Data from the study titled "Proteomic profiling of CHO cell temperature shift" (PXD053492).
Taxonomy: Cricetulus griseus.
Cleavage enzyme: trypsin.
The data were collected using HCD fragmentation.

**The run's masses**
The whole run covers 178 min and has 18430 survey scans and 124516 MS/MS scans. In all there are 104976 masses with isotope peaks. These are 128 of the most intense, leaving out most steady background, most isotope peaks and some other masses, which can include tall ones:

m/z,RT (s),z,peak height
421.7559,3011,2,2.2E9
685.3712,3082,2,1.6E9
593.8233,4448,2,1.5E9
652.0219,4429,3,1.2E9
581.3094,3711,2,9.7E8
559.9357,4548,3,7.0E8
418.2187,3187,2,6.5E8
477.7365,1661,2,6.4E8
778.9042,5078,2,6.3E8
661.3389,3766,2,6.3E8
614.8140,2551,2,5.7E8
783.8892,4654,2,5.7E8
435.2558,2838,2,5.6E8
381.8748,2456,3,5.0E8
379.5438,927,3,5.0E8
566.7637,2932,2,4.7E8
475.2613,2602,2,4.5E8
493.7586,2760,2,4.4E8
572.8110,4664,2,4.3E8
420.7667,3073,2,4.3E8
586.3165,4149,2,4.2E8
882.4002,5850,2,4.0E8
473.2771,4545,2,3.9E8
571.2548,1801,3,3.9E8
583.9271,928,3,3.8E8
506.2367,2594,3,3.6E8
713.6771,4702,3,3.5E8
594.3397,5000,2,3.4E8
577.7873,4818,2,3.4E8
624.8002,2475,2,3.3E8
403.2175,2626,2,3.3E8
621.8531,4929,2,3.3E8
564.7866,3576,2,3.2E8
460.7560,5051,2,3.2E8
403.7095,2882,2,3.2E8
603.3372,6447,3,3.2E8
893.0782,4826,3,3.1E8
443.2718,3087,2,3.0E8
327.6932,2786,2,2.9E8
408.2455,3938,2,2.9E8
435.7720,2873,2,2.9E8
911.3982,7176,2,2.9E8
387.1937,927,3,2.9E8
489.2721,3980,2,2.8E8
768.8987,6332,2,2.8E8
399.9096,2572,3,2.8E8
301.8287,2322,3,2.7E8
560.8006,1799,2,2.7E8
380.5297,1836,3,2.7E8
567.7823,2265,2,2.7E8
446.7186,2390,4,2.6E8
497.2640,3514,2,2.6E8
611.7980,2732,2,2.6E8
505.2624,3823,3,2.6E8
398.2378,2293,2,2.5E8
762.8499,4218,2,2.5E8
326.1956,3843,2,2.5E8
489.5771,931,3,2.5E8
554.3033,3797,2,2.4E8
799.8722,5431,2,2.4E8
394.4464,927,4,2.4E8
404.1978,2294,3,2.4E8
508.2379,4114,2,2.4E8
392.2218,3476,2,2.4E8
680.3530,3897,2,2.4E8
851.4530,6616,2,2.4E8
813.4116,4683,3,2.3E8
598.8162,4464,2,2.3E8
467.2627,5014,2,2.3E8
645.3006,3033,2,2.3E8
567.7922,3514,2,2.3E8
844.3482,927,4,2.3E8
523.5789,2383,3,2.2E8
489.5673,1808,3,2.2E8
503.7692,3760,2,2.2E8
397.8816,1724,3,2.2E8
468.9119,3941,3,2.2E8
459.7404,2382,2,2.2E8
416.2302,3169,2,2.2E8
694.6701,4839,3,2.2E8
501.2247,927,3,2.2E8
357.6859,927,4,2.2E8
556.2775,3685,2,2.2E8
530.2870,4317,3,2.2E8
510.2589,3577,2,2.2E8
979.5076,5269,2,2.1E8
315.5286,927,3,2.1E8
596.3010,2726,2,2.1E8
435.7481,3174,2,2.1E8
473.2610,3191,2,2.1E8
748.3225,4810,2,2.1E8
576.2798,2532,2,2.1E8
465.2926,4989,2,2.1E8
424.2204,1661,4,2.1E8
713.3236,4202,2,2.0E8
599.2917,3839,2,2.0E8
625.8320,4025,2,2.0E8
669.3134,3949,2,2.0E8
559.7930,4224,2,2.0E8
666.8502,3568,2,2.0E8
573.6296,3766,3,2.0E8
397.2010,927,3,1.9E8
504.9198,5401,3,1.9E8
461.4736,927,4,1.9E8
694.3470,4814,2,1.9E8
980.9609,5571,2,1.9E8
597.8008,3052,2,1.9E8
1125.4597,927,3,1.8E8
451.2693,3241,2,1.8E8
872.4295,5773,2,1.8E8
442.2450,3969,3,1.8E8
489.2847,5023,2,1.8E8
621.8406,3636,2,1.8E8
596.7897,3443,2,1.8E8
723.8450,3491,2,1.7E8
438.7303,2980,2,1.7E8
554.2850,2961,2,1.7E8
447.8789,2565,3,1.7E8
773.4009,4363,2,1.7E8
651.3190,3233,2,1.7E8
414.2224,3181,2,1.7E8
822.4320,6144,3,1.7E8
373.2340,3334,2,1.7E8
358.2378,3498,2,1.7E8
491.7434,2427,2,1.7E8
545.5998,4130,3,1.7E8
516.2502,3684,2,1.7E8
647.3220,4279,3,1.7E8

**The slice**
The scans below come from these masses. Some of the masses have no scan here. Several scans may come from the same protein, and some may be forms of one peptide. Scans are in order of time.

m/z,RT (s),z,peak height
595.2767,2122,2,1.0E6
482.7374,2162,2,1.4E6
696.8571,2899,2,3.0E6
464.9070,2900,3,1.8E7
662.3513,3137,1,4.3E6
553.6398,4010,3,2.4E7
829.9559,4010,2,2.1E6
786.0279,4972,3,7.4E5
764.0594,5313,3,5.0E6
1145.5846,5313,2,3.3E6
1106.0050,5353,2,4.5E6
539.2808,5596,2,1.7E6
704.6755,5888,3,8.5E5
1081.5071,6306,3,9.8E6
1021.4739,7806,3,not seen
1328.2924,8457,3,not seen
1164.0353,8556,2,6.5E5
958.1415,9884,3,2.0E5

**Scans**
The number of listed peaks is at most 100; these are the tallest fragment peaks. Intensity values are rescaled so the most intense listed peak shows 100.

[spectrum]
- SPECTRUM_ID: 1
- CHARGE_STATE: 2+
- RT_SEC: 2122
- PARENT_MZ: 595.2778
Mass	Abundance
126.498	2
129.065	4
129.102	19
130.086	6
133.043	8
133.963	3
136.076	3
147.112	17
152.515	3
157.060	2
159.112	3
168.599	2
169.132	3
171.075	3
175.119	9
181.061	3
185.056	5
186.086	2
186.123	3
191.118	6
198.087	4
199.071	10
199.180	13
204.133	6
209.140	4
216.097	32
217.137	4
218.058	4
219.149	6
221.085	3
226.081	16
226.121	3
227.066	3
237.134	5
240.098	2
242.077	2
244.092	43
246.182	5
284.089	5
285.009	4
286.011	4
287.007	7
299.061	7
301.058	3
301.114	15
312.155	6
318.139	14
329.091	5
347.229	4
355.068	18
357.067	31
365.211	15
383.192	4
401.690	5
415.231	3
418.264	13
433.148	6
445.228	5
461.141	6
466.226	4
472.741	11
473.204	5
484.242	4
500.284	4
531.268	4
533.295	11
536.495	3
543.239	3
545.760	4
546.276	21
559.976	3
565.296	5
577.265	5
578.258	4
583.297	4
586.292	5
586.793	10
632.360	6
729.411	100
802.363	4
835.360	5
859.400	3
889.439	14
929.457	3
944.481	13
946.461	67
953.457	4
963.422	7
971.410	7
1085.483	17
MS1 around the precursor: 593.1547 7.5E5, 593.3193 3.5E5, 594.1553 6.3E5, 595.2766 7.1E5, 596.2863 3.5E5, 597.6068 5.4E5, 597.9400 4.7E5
Labelled peaks:
y1-H2O: 129.102
y1-NH3: 130.086
C(cam) immonium: 133.043
y1: 147.112
a2: 216.097
internal-GC(+57.02): 218.058
b2-H2O: 226.081
b2-NH3: 227.066
b2: 244.092
y2: 246.182
b3-NH3: 284.089
b3: 301.114
internal-PVD: 312.155
y3: 347.229
y7²⁺: 365.211
internal-PVDA: 383.192
y4: 418.264
a4: 433.148
y8²⁺: 445.228
b4: 461.141
internal-PVDAT: 484.242
y5: 533.295
y6: 632.360
y7: 729.411
y8: 889.439
y9-NH3: 929.457
y9: 946.461
Likeliest peptide: NEGC(+57.02)PVDATVK
Match confidence: confident

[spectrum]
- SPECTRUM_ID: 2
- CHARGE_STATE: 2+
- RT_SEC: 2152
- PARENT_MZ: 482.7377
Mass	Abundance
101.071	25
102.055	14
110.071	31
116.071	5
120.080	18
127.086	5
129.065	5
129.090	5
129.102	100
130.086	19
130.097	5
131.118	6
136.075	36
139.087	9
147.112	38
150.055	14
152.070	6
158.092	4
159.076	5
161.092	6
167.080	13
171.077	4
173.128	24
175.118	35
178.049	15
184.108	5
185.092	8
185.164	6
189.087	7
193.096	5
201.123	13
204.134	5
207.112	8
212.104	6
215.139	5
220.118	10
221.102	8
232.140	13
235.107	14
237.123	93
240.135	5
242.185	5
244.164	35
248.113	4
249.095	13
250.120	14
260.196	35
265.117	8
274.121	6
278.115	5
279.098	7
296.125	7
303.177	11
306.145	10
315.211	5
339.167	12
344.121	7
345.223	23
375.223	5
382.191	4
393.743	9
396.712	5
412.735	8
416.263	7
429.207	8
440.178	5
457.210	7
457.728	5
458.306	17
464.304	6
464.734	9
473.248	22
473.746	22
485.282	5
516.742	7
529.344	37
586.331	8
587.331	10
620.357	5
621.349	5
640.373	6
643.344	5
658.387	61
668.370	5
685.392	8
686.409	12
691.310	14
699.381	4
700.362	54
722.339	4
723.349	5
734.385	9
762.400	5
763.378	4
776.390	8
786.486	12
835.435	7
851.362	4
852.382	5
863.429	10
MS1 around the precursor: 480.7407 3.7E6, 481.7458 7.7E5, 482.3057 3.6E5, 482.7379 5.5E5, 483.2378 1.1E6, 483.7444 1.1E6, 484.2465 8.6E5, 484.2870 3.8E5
Labelled peaks:
y1-H2O: 129.102
y1-NH3: 130.086
Y immonium: 136.075
y1: 147.112
a2: 237.123
y2: 244.164
b2: 265.117
internal-YGG: 278.115
internal-GGDN: 344.121
y5: 586.331
y6: 643.344
y7: 700.362
y8: 863.429
Likeliest peptide: TYGGDNIPK
Match confidence: confident

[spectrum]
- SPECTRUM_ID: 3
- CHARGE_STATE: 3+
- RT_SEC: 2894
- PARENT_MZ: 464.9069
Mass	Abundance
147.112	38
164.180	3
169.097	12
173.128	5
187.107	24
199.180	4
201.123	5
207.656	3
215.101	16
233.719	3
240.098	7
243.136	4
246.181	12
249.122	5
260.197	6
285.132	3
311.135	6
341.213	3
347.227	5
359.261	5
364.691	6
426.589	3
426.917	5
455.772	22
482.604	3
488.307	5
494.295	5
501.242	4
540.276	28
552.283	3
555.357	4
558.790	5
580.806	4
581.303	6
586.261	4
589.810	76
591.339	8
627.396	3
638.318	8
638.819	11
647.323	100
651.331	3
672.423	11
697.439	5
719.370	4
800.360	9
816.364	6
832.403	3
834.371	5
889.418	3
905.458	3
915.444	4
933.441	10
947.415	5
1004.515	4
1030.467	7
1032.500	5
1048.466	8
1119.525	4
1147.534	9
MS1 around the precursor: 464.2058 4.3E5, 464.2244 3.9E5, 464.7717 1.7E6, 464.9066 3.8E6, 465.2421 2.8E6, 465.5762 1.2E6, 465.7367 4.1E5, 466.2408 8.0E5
Labelled peaks:
y1: 147.112
internal-TV-CO: 173.128
a2: 187.107
internal-TV: 201.123
b2: 215.101
y2: 246.181
internal-FT: 249.122
y3: 347.227
y4: 494.295
y9²⁺: 540.276
y10-H2O²⁺: 580.806
y10²⁺: 589.810
y11-H2O²⁺: 638.318
y11-H2O²⁺+i: 638.819
y11²⁺: 647.323
y8-H2O: 1004.515
b10: 1147.534
Likeliest peptide: VDVGRDQEFTVK
Match confidence: confident

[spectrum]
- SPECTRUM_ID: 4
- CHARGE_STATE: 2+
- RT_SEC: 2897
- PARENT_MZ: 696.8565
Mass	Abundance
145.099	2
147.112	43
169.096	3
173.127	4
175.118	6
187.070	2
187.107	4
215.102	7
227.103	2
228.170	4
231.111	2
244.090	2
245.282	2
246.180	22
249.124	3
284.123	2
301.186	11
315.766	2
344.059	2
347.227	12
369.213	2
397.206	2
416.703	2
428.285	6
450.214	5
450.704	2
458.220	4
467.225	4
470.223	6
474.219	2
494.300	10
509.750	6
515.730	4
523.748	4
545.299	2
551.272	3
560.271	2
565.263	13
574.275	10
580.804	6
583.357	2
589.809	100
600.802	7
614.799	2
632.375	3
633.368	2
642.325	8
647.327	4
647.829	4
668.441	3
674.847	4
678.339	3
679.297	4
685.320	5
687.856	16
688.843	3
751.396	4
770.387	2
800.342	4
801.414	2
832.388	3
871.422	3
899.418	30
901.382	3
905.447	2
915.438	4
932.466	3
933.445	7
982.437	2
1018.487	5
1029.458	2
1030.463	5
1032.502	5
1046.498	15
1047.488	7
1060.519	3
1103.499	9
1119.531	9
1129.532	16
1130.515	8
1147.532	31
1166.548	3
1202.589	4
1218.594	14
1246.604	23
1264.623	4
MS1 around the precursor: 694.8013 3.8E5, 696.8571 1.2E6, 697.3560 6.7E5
Same neutral mass as scan 3, at another charge and at about the same time. Shared peaks include that scan's b2, b10, y1, y2, y3, y4, y10²⁺ and y11²⁺.
Labelled peaks:
y1: 147.112
a2: 187.107
b2: 215.102
y2-H2O: 228.170
internal-FT-H2O: 231.111
internal-DQ: 244.090
y2: 246.180
internal-FT: 249.124
y3: 347.227
b8²⁺: 450.214
y4: 494.300
b9²⁺: 523.748
b10-H2O²⁺: 565.263
b10²⁺: 574.275
y10-H2O²⁺: 580.804
y10²⁺: 589.809
b11-H2O²⁺: 614.799
b6: 642.325
y11²⁺: 647.327
y11²⁺+i: 647.829
precursor-H2O²⁺: 687.856
y6: 751.396
b7: 770.387
a8: 871.422
b8: 899.418
a9: 1018.487
b9-NH3: 1029.458
b9: 1046.498
b10-H2O: 1129.532
b10-NH3: 1130.515
b10: 1147.532
b11: 1246.604
Likeliest peptide: VDVGRDQEFTVK
Match confidence: confident

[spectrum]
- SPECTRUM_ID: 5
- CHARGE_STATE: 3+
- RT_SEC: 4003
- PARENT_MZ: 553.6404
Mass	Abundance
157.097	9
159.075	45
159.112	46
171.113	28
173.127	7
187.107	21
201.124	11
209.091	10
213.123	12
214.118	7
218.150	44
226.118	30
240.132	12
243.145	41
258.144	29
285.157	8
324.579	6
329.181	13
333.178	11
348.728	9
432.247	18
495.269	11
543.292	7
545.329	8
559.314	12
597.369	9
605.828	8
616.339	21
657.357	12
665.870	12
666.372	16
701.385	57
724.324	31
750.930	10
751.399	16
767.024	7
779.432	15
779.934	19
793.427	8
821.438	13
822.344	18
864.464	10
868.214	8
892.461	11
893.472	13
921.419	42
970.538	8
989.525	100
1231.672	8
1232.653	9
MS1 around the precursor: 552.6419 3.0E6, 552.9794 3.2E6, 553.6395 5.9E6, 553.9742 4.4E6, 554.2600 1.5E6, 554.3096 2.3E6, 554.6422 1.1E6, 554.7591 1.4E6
Labelled peaks:
internal-GV: 157.097
b2: 159.075
internal-VA: 171.113
y2-NH3: 201.124
internal-VN: 214.118
y2: 218.150
b3-H2O: 240.132
internal-NK: 243.145
b3: 258.144
internal-AVN: 285.157
b4: 329.181
y3: 333.178
y4: 432.247
y9²⁺: 495.269
y5: 545.329
y10²⁺: 559.314
b12-NH3²⁺: 605.828
y11²⁺: 616.339
y12-NH3²⁺: 657.357
y12²⁺: 665.870
y12²⁺+i: 666.372
y13²⁺: 701.385
y14²⁺: 750.930
y15²⁺: 779.432
y15²⁺+i: 779.934
y7: 821.438
y8: 892.461
y8+i: 893.472
y9: 989.525
y11: 1231.672
Likeliest peptide: TGVAVNKPAEFIVDAK
Match confidence: confident

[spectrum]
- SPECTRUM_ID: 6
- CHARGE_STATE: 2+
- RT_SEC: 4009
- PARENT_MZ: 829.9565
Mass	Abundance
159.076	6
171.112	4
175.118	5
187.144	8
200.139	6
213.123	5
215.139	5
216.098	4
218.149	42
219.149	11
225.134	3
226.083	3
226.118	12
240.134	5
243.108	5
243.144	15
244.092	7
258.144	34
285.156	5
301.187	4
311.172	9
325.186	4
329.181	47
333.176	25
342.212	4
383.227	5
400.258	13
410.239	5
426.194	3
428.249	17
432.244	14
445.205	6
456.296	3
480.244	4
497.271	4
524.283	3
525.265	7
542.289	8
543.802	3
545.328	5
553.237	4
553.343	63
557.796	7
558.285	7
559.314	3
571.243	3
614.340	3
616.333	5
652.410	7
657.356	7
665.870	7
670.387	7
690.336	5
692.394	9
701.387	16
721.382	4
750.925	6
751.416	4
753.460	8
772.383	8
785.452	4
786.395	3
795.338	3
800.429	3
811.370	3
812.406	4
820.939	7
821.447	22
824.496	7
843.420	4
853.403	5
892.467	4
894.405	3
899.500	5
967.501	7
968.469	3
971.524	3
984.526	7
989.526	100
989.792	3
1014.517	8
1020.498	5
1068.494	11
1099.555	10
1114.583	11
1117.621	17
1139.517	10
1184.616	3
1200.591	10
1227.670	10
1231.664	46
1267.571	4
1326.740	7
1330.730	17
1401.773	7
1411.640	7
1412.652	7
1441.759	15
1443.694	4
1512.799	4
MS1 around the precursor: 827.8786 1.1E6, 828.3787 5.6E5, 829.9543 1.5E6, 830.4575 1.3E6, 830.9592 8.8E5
Same neutral mass as scan 5, at another charge and at about the same time. Recurring here: that scan's y8, y9, y10²⁺, y11, y11²⁺, y12²⁺, y13²⁺ and y14²⁺.
Labelled peaks:
b2: 159.076
internal-VA: 171.112
y2-H2O: 200.139
y2: 218.149
b3-H2O: 240.134
internal-NK: 243.144
b3: 258.144
internal-AVN: 285.156
a4: 301.187
b4-H2O: 311.172
b4: 329.181
y3: 333.176
internal-VNK: 342.212
b5-H2O: 410.239
b5: 428.249
y4: 432.244
internal-PAEF: 445.205
b6-H2O: 524.283
b6-NH3: 525.265
b6: 542.289
y5: 545.328
b11²⁺: 557.796
y10²⁺: 559.314
b12²⁺: 614.340
y11²⁺: 616.333
y12-NH3²⁺: 657.356
y12²⁺: 665.870
b7: 670.387
y6: 692.394
y13²⁺: 701.387
b14²⁺: 721.382
y14²⁺: 750.925
y8: 892.467
y9-H2O: 971.524
y9: 989.526
b11: 1114.583
y10: 1117.621
b12: 1227.670
y11: 1231.664
b13: 1326.740
y12: 1330.730
y13: 1401.773
b14: 1441.759
b15: 1512.799
Likeliest peptide: TGVAVNKPAEFIVDAK
Match confidence: confident
Looks chimeric with: TLNETDC(+57.02)ATVPPAIR, 2+, precursor 829.41. Ions: y1 175.118, b2 215.139, y5 553.343, y6 652.410, y7 753.460, y8 824.496, y9 984.526, y10 1099.555, y13 1443.694

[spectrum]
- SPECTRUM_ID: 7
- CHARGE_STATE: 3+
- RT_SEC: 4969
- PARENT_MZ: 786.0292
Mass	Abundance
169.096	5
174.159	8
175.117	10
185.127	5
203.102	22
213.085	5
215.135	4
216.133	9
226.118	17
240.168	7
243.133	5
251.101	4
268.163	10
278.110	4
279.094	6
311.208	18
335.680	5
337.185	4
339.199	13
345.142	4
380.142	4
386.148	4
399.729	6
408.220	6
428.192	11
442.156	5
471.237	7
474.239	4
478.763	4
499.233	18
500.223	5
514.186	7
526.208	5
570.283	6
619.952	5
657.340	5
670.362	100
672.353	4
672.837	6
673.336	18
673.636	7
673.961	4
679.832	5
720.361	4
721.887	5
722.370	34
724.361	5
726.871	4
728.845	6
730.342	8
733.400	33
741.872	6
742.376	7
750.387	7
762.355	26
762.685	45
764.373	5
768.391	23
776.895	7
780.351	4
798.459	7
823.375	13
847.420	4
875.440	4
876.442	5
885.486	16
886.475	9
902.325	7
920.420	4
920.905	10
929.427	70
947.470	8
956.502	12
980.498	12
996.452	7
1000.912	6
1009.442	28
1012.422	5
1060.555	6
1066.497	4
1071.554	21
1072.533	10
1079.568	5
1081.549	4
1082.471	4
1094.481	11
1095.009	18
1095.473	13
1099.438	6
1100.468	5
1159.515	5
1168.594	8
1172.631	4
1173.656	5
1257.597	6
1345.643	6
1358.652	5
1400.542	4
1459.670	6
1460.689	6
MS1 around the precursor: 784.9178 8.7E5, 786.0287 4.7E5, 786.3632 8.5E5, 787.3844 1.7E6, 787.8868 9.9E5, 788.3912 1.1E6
Labelled peaks:
b2: 169.096
y1: 175.117
b3: 226.118
internal-PGL: 268.163
a4: 311.208
y6²⁺: 335.680
b4: 339.199
y7²⁺: 399.729
internal-PGLC(+57.02): 428.192
a5: 471.237
y4: 474.239
y9²⁺: 478.763
b5: 499.233
internal-PDWD: 514.186
y6: 670.362
y12²⁺: 672.837
y13²⁺: 730.342
precursor-NH3³⁺: 780.351
y7: 798.459
y14²⁺: 823.375
y8: 885.486
y16-H2O²⁺: 920.420
y16-NH3²⁺: 920.905
y16²⁺: 929.427
y9: 956.502
y17-NH3²⁺: 1000.912
y17²⁺: 1009.442
b9: 1012.422
y10: 1071.554
b20-H2O²⁺: 1082.471
y19²⁺: 1094.481
b10: 1099.438
b12: 1400.542
y13: 1459.670
Likeliest peptide: APGLC(+57.02)PDWDSWDASKPVNNAR
Match confidence: confident

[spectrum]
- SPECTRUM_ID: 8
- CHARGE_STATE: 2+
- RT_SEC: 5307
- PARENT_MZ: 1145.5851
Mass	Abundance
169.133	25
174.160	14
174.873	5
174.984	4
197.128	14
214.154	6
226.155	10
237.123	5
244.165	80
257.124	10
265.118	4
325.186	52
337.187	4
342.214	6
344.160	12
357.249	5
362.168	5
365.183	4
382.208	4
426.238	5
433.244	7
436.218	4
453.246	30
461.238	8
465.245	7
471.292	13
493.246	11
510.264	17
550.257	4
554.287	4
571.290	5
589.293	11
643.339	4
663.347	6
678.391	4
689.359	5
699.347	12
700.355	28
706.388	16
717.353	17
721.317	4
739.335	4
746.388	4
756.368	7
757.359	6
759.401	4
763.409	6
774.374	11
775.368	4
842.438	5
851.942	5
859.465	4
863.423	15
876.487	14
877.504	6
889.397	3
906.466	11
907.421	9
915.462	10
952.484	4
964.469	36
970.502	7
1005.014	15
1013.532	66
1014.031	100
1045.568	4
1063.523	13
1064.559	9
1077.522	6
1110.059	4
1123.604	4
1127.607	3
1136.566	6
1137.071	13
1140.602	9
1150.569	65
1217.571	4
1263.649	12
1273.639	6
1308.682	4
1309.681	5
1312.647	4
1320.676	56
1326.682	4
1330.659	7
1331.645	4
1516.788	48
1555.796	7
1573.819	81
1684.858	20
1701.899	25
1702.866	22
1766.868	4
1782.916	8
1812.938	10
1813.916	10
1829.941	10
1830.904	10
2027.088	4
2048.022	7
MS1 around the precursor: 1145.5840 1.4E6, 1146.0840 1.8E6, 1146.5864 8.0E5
Relative to scan 2, the neutral mass is about 1325.69 Da heavier. Recurring here: that scan's y2, y6, y7 and y8.
Labelled peaks:
internal-PV-CO: 169.133
internal-PV: 197.128
y2-H2O: 226.155
a2: 237.123
y2: 244.165
internal-QQ: 257.124
b2: 265.118
internal-PVQ: 325.186
b3-H2O: 344.160
y3: 357.249
b3: 362.168
internal-QGPV: 382.208
a4: 433.244
internal-PVQQ: 453.246
b4: 461.238
y4: 471.292
internal-PVQQG: 510.264
b5-H2O: 571.290
b5: 589.293
y6: 643.339
a6: 689.359
b6-H2O: 699.347
y7: 700.355
b6: 717.353
b7-H2O: 756.368
b7-NH3: 757.359
b7: 774.374
y17-H2O²⁺: 842.438
y8: 863.423
y18-H2O²⁺: 906.466
y18²⁺: 915.462
b9-H2O: 952.484
y9: 964.469
b9: 970.502
y20-NH3²⁺: 1005.014
y20²⁺: 1013.532
y20²⁺+i: 1014.031
y10: 1063.523
precursor-H2O²⁺: 1136.566
precursor-NH3²⁺: 1137.071
b11: 1140.602
y11: 1150.569
y12: 1263.649
b13-H2O: 1308.682
b13-NH3: 1309.681
y13: 1320.676
b13: 1326.682
y15: 1516.788
y16-H2O: 1555.796
y16: 1573.819
y17-NH3: 1684.858
y17: 1701.899
y18: 1829.941
Likeliest peptide: YTPVQQGPVGISVTYGGDNIPK
Match confidence: confident

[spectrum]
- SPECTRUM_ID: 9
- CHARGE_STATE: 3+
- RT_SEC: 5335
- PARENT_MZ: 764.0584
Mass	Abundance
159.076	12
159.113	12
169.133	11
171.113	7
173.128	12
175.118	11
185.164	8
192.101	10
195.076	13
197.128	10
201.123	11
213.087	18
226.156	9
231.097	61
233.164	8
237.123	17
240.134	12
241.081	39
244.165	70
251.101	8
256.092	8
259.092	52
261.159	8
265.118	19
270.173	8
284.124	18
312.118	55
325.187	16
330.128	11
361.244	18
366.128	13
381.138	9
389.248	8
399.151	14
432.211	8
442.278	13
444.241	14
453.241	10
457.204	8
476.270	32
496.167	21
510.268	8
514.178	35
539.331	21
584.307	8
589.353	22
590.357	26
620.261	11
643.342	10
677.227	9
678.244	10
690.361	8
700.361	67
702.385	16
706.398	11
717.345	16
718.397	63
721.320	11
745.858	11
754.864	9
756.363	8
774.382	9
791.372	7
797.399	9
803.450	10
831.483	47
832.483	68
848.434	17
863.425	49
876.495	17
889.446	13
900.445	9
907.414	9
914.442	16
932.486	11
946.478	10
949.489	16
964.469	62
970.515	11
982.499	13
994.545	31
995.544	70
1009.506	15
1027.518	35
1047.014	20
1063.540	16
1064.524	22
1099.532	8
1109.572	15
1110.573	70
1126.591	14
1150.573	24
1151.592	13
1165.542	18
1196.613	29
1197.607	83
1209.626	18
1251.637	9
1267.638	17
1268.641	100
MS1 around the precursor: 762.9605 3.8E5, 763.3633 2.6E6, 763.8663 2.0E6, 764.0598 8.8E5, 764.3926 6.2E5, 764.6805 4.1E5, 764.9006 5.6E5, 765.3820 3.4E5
The same neutral mass as scan 8, at another charge and at about the same time. The peaks in common include that scan's b7, y2, y6, y7, y8, y9, y10 and y11.
Labelled peaks:
y2-H2O: 226.156
a2: 237.123
y2: 244.165
b2: 265.118
internal-PVQ: 325.187
y8²⁺: 432.211
internal-PVQQG: 510.268
y6: 643.342
y7: 700.361
b7-H2O: 756.363
b7: 774.382
y8: 863.425
y9: 964.469
b10-H2O: 1009.506
b10: 1027.518
y10: 1063.540
y11: 1150.573
b12-H2O: 1209.626
Likeliest peptide: YTPVQQGPVGISVTYGGDNIPK
Match confidence: confident
Looks chimeric with: EEASDYLELDTIK, 2+, precursor 763.36. Ions: b2 259.092, b3 330.128, y3 361.244, y4 476.270, y5 589.353, y6 718.397, y7 831.483, y8 994.545, y9 1109.572, y11 1267.638

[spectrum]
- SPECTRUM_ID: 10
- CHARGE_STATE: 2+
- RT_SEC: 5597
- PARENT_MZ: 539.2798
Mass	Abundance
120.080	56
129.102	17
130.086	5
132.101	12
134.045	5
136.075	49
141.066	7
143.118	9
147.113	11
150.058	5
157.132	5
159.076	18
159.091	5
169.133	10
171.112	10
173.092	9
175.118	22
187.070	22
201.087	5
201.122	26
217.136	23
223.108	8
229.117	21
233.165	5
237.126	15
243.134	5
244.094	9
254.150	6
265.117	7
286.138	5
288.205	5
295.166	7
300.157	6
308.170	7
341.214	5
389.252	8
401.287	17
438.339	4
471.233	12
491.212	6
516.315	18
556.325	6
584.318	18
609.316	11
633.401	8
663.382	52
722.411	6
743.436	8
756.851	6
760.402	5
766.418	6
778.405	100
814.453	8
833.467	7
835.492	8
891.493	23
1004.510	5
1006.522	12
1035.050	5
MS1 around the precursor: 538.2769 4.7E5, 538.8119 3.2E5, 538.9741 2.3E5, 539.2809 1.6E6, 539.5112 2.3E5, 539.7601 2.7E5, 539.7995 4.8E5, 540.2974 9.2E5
Labelled peaks:
F immonium: 120.080
a2: 159.076
y1: 175.118
b2: 187.070
internal-DI-CO: 201.122
internal-DI: 229.117
y2: 288.205
b3: 300.157
y3: 401.287
internal-DIDF: 491.212
y4: 516.315
y5: 663.382
y6-H2O: 760.402
y6: 778.405
y7: 891.493
y8: 1006.522
Likeliest peptide: ADIDFDIIR
Match confidence: confident

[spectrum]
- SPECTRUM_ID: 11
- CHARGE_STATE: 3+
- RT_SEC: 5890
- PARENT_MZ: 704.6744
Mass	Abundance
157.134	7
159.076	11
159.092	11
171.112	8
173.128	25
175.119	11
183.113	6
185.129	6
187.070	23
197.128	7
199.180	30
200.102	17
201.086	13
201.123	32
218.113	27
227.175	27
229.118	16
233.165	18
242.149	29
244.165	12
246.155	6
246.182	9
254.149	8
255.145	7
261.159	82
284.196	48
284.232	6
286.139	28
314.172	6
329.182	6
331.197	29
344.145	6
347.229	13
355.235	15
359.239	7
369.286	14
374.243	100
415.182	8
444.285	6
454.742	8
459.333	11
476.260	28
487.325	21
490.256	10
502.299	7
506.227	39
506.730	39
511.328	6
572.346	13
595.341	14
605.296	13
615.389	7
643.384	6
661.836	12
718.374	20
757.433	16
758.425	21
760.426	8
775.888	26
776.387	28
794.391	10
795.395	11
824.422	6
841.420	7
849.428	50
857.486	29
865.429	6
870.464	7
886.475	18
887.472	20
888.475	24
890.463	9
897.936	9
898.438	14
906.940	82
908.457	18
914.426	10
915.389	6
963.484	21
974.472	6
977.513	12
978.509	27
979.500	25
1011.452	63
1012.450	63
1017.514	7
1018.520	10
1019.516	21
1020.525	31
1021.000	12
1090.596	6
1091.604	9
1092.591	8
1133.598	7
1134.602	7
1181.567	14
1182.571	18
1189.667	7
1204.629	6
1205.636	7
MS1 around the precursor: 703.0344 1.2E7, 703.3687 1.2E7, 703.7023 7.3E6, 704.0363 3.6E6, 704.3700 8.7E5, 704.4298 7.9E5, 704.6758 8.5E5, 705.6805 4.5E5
Labelled peaks:
a2: 159.076
b2: 187.070
y2: 246.182
y3: 347.229
b4: 415.182
y5: 595.341
y10²⁺: 605.296
y11²⁺: 661.836
y12²⁺: 718.374
y13²⁺: 775.888
y13²⁺+i: 776.387
y7: 824.422
y14²⁺: 849.428
y15-H2O²⁺: 897.936
y15-NH3²⁺: 898.438
y15²⁺: 906.940
y16²⁺: 963.484
b17-H2O²⁺: 974.472
y17²⁺: 1021.000
Likeliest peptide: ADIDFDIIRNDNDTFTVK
Match confidence: confident

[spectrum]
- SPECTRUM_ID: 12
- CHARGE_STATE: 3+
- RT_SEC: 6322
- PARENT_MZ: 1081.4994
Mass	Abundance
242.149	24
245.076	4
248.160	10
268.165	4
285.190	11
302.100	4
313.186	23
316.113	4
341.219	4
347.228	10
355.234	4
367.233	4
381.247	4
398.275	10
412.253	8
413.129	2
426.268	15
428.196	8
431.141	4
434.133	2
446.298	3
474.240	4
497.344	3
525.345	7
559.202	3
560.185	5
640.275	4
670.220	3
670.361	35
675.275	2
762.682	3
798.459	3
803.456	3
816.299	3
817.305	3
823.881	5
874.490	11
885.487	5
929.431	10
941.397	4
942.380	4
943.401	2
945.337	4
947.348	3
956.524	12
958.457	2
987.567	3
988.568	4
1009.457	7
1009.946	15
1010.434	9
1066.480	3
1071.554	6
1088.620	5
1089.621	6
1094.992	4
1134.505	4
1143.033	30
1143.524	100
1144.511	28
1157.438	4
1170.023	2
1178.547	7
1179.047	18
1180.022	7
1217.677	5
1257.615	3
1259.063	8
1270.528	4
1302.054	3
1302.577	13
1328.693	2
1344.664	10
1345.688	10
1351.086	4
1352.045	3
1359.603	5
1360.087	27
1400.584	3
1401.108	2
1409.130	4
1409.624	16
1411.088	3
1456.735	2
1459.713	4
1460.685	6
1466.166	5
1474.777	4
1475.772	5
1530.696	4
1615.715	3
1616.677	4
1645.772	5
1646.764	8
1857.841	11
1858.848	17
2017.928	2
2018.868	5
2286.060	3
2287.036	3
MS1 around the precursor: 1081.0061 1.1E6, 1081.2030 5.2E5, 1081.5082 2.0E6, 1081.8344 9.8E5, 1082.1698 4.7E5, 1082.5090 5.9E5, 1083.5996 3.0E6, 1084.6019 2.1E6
Relative to scan 7, this peptide measures about 886.41 Da heavier. The peaks in common include that scan's y4, y6, y7, y8, y9, y10, y16²⁺ and y17²⁺.
Labelled peaks:
b3: 242.149
internal-PGL: 268.165
a4: 285.190
b4: 313.186
internal-GALV: 341.219
internal-LGAL: 355.234
a5: 398.275
internal-SKPV: 412.253
b5: 426.268
internal-PGLC(+57.02): 428.196
internal-DSC(+57.02)A: 434.133
y4: 474.240
a6: 497.344
b6: 525.345
internal-PGLC(+57.02)PD: 640.275
y6: 670.361
y7: 798.459
y8: 885.487
y16²⁺: 929.431
y9: 956.524
b10: 958.457
y17²⁺: 1009.457
y10: 1071.554
y20-NH3²⁺: 1134.505
y20²⁺: 1143.033
y21-NH3²⁺: 1170.023
y21²⁺: 1178.547
y21²⁺+i: 1179.047
y11: 1257.615
y23²⁺: 1302.054
y12: 1344.664
y24-NH3²⁺: 1351.086
y24²⁺: 1359.603
y25-NH3²⁺: 1400.584
y25²⁺: 1409.130
y13: 1459.713
y14: 1645.772
y14+i: 1646.764
y16: 1857.841
y16+i: 1858.848
Likeliest peptide: ALGALVDSC(+57.02)APGLC(+57.02)PDWDSWDASKPVNNAR
Match confidence: confident

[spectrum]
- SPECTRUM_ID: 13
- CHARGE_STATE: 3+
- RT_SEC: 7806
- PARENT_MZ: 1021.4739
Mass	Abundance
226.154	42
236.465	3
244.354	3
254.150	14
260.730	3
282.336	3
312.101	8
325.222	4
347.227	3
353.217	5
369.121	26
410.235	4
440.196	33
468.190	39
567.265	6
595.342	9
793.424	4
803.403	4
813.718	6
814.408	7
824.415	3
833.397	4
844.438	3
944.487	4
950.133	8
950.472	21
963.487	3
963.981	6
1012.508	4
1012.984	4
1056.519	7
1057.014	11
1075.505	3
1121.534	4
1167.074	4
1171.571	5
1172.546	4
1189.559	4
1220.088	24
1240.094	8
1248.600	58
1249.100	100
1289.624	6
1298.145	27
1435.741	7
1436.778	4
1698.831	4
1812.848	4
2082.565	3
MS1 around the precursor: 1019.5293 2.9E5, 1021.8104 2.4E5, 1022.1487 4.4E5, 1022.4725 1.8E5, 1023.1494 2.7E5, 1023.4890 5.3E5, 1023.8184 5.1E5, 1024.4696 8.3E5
Labelled peaks:
internal-PGV: 254.150
b3: 312.101
y3: 347.227
internal-PGVV: 353.217
b4: 369.121
a5: 440.196
b5: 468.190
b6: 567.265
y5: 595.342
y7: 824.415
y26³⁺: 950.133
y26³⁺+i: 950.472
y16²⁺: 963.487
y16²⁺+i: 963.981
y18²⁺: 1056.519
y18²⁺+i: 1057.014
y20²⁺: 1171.571
y21²⁺: 1220.088
y22-NH3²⁺: 1240.094
y22²⁺: 1248.600
y22²⁺+i: 1249.100
y23-NH3²⁺: 1289.624
y23²⁺: 1298.145
y12: 1435.741
y15: 1812.848
Likeliest peptide: C(+39.99)APGVVGPTEADIDFDIIRNDNDTFTVK
Match confidence: tentative

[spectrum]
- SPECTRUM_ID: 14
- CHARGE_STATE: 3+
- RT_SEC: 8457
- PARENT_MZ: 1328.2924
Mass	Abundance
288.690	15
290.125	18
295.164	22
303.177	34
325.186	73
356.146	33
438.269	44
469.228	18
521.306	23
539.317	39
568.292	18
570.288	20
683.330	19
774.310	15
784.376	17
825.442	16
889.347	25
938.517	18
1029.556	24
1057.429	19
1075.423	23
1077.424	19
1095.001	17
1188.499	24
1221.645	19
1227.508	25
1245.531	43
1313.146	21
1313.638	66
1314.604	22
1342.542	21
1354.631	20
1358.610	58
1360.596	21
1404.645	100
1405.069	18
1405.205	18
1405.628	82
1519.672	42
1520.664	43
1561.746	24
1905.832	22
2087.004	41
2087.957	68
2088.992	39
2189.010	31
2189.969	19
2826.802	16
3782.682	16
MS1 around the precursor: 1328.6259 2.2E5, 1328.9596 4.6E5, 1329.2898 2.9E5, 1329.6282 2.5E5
Labelled peaks:
y2: 295.164
internal-PQV: 325.186
internal-PEE: 356.146
internal-PEEI: 469.228
internal-PQVIT: 539.317
internal-PEEIVD: 683.330
b7: 774.310
b8: 889.347
b9: 1075.423
b10: 1188.499
b11-H2O: 1227.508
b11: 1245.531
y23²⁺: 1313.146
b12: 1358.610
y12: 1404.645
y13: 1519.672
y13+i: 1520.664
y18: 2087.004
Likeliest peptide: EAMQQADDWLGIPQVITPEEIVDPNVDEHSVMTYL
Match confidence: fairly confident

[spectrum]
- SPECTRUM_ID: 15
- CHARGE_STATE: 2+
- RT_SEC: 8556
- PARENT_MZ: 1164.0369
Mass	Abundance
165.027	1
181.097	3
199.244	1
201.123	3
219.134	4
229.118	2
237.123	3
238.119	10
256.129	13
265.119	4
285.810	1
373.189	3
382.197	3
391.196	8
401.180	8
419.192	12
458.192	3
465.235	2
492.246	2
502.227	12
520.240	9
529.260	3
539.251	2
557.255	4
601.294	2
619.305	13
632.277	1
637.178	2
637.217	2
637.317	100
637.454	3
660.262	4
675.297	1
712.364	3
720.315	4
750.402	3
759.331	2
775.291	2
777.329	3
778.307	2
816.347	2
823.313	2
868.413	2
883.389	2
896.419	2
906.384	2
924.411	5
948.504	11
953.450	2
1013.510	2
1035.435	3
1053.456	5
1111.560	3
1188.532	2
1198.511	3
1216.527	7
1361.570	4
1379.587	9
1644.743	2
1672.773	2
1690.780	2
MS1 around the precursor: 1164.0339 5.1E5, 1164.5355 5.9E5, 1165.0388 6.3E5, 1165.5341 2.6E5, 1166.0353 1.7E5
Labelled peaks:
a2: 201.123
y2: 219.134
b2: 229.118
internal-TY-CO: 237.123
internal-PGT-H2O: 238.119
internal-PGT: 256.129
internal-TY: 265.119
y3: 382.197
internal-PGTY: 419.192
b5: 458.192
y4-H2O: 465.235
internal-PGTYT: 520.240
a6: 529.260
b6-H2O: 539.251
b6: 557.255
y6-H2O: 619.305
y6: 637.317
b7: 720.315
y7: 750.402
b8-H2O: 759.331
b8: 777.329
a9: 896.419
b9-H2O: 906.384
b9: 924.411
y9: 948.504
b10-H2O: 1035.435
b10: 1053.456
y10: 1111.560
b11-H2O: 1198.511
b11: 1216.527
b12-H2O: 1361.570
b12: 1379.587
b15-H2O: 1672.773
b15: 1690.780
Likeliest peptide: DLGDGVYGFEYYPTIPGTYTV
Match confidence: confident

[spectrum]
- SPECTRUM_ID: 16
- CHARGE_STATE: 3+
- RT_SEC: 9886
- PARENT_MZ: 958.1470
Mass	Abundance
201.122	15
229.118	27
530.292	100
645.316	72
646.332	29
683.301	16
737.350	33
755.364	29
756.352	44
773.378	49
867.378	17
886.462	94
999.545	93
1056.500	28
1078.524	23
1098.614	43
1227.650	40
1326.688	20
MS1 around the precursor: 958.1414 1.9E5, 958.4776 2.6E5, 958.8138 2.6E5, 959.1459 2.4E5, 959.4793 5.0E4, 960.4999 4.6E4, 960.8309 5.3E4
Labelled peaks:
internal-EV-CO: 201.122
internal-EV: 229.118
y5: 530.292
y6: 645.316
b6-H2O: 737.350
b6: 755.364
y7-NH3: 756.352
y7: 773.378
y8: 886.462
y9: 999.545
b9-H2O: 1056.500
y10: 1098.614
y11: 1227.650
Likeliest peptide: TTYFEIFTAGAGTGEVEVIIQDPTGQK
Match confidence: fairly confident

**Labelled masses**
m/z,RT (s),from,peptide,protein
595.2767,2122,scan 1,NEGC(+57.02)PVDATVK,Flna
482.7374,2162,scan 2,TYGGDNIPK,Flna
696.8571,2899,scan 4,VDVGRDQEFTVK,Flna
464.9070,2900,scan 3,VDVGRDQEFTVK,Flna
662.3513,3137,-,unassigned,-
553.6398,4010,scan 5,TGVAVNKPAEFIVDAK,Flna
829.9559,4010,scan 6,TGVAVNKPAEFIVDAK,Flna
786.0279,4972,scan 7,APGLC(+57.02)PDWDSWDASKPVNNAR,Flna
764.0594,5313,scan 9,YTPVQQGPVGISVTYGGDNIPK,Flna
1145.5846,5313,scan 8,YTPVQQGPVGISVTYGGDNIPK,Flna
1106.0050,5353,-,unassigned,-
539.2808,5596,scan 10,ADIDFDIIR,Flna
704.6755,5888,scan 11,ADIDFDIIRNDNDTFTVK,Flna
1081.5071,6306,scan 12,ALGALVDSC(+57.02)APGLC(+57.02)PDWDSWDASKPVNNAR,Flna
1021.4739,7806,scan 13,C(+39.99)APGVVGPTEADIDFDIIRNDNDTFTVK (only a guess),"Flna, if the peptide is right"
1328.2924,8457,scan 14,EAMQQADDWLGIPQVITPEEIVDPNVDEHSVMTYL,Flna
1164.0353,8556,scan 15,DLGDGVYGFEYYPTIPGTYTV,Flna
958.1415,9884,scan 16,TTYFEIFTAGAGTGEVEVIIQDPTGQK,Flna

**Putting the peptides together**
- Scans 1, 2, 3, 4, 5, 6, 7, 8, 9, 10, 11, 12, 14, 15 and 16: 12 peptides of Filamin, alpha (Flna, A0A8C2LZW1). These scans cover residues 197-261, 401-427, 532-552, 685-700, 714-724, 820-837, 937-958 and 983-994 of its 2647 residues. Scan 13 may belong here too.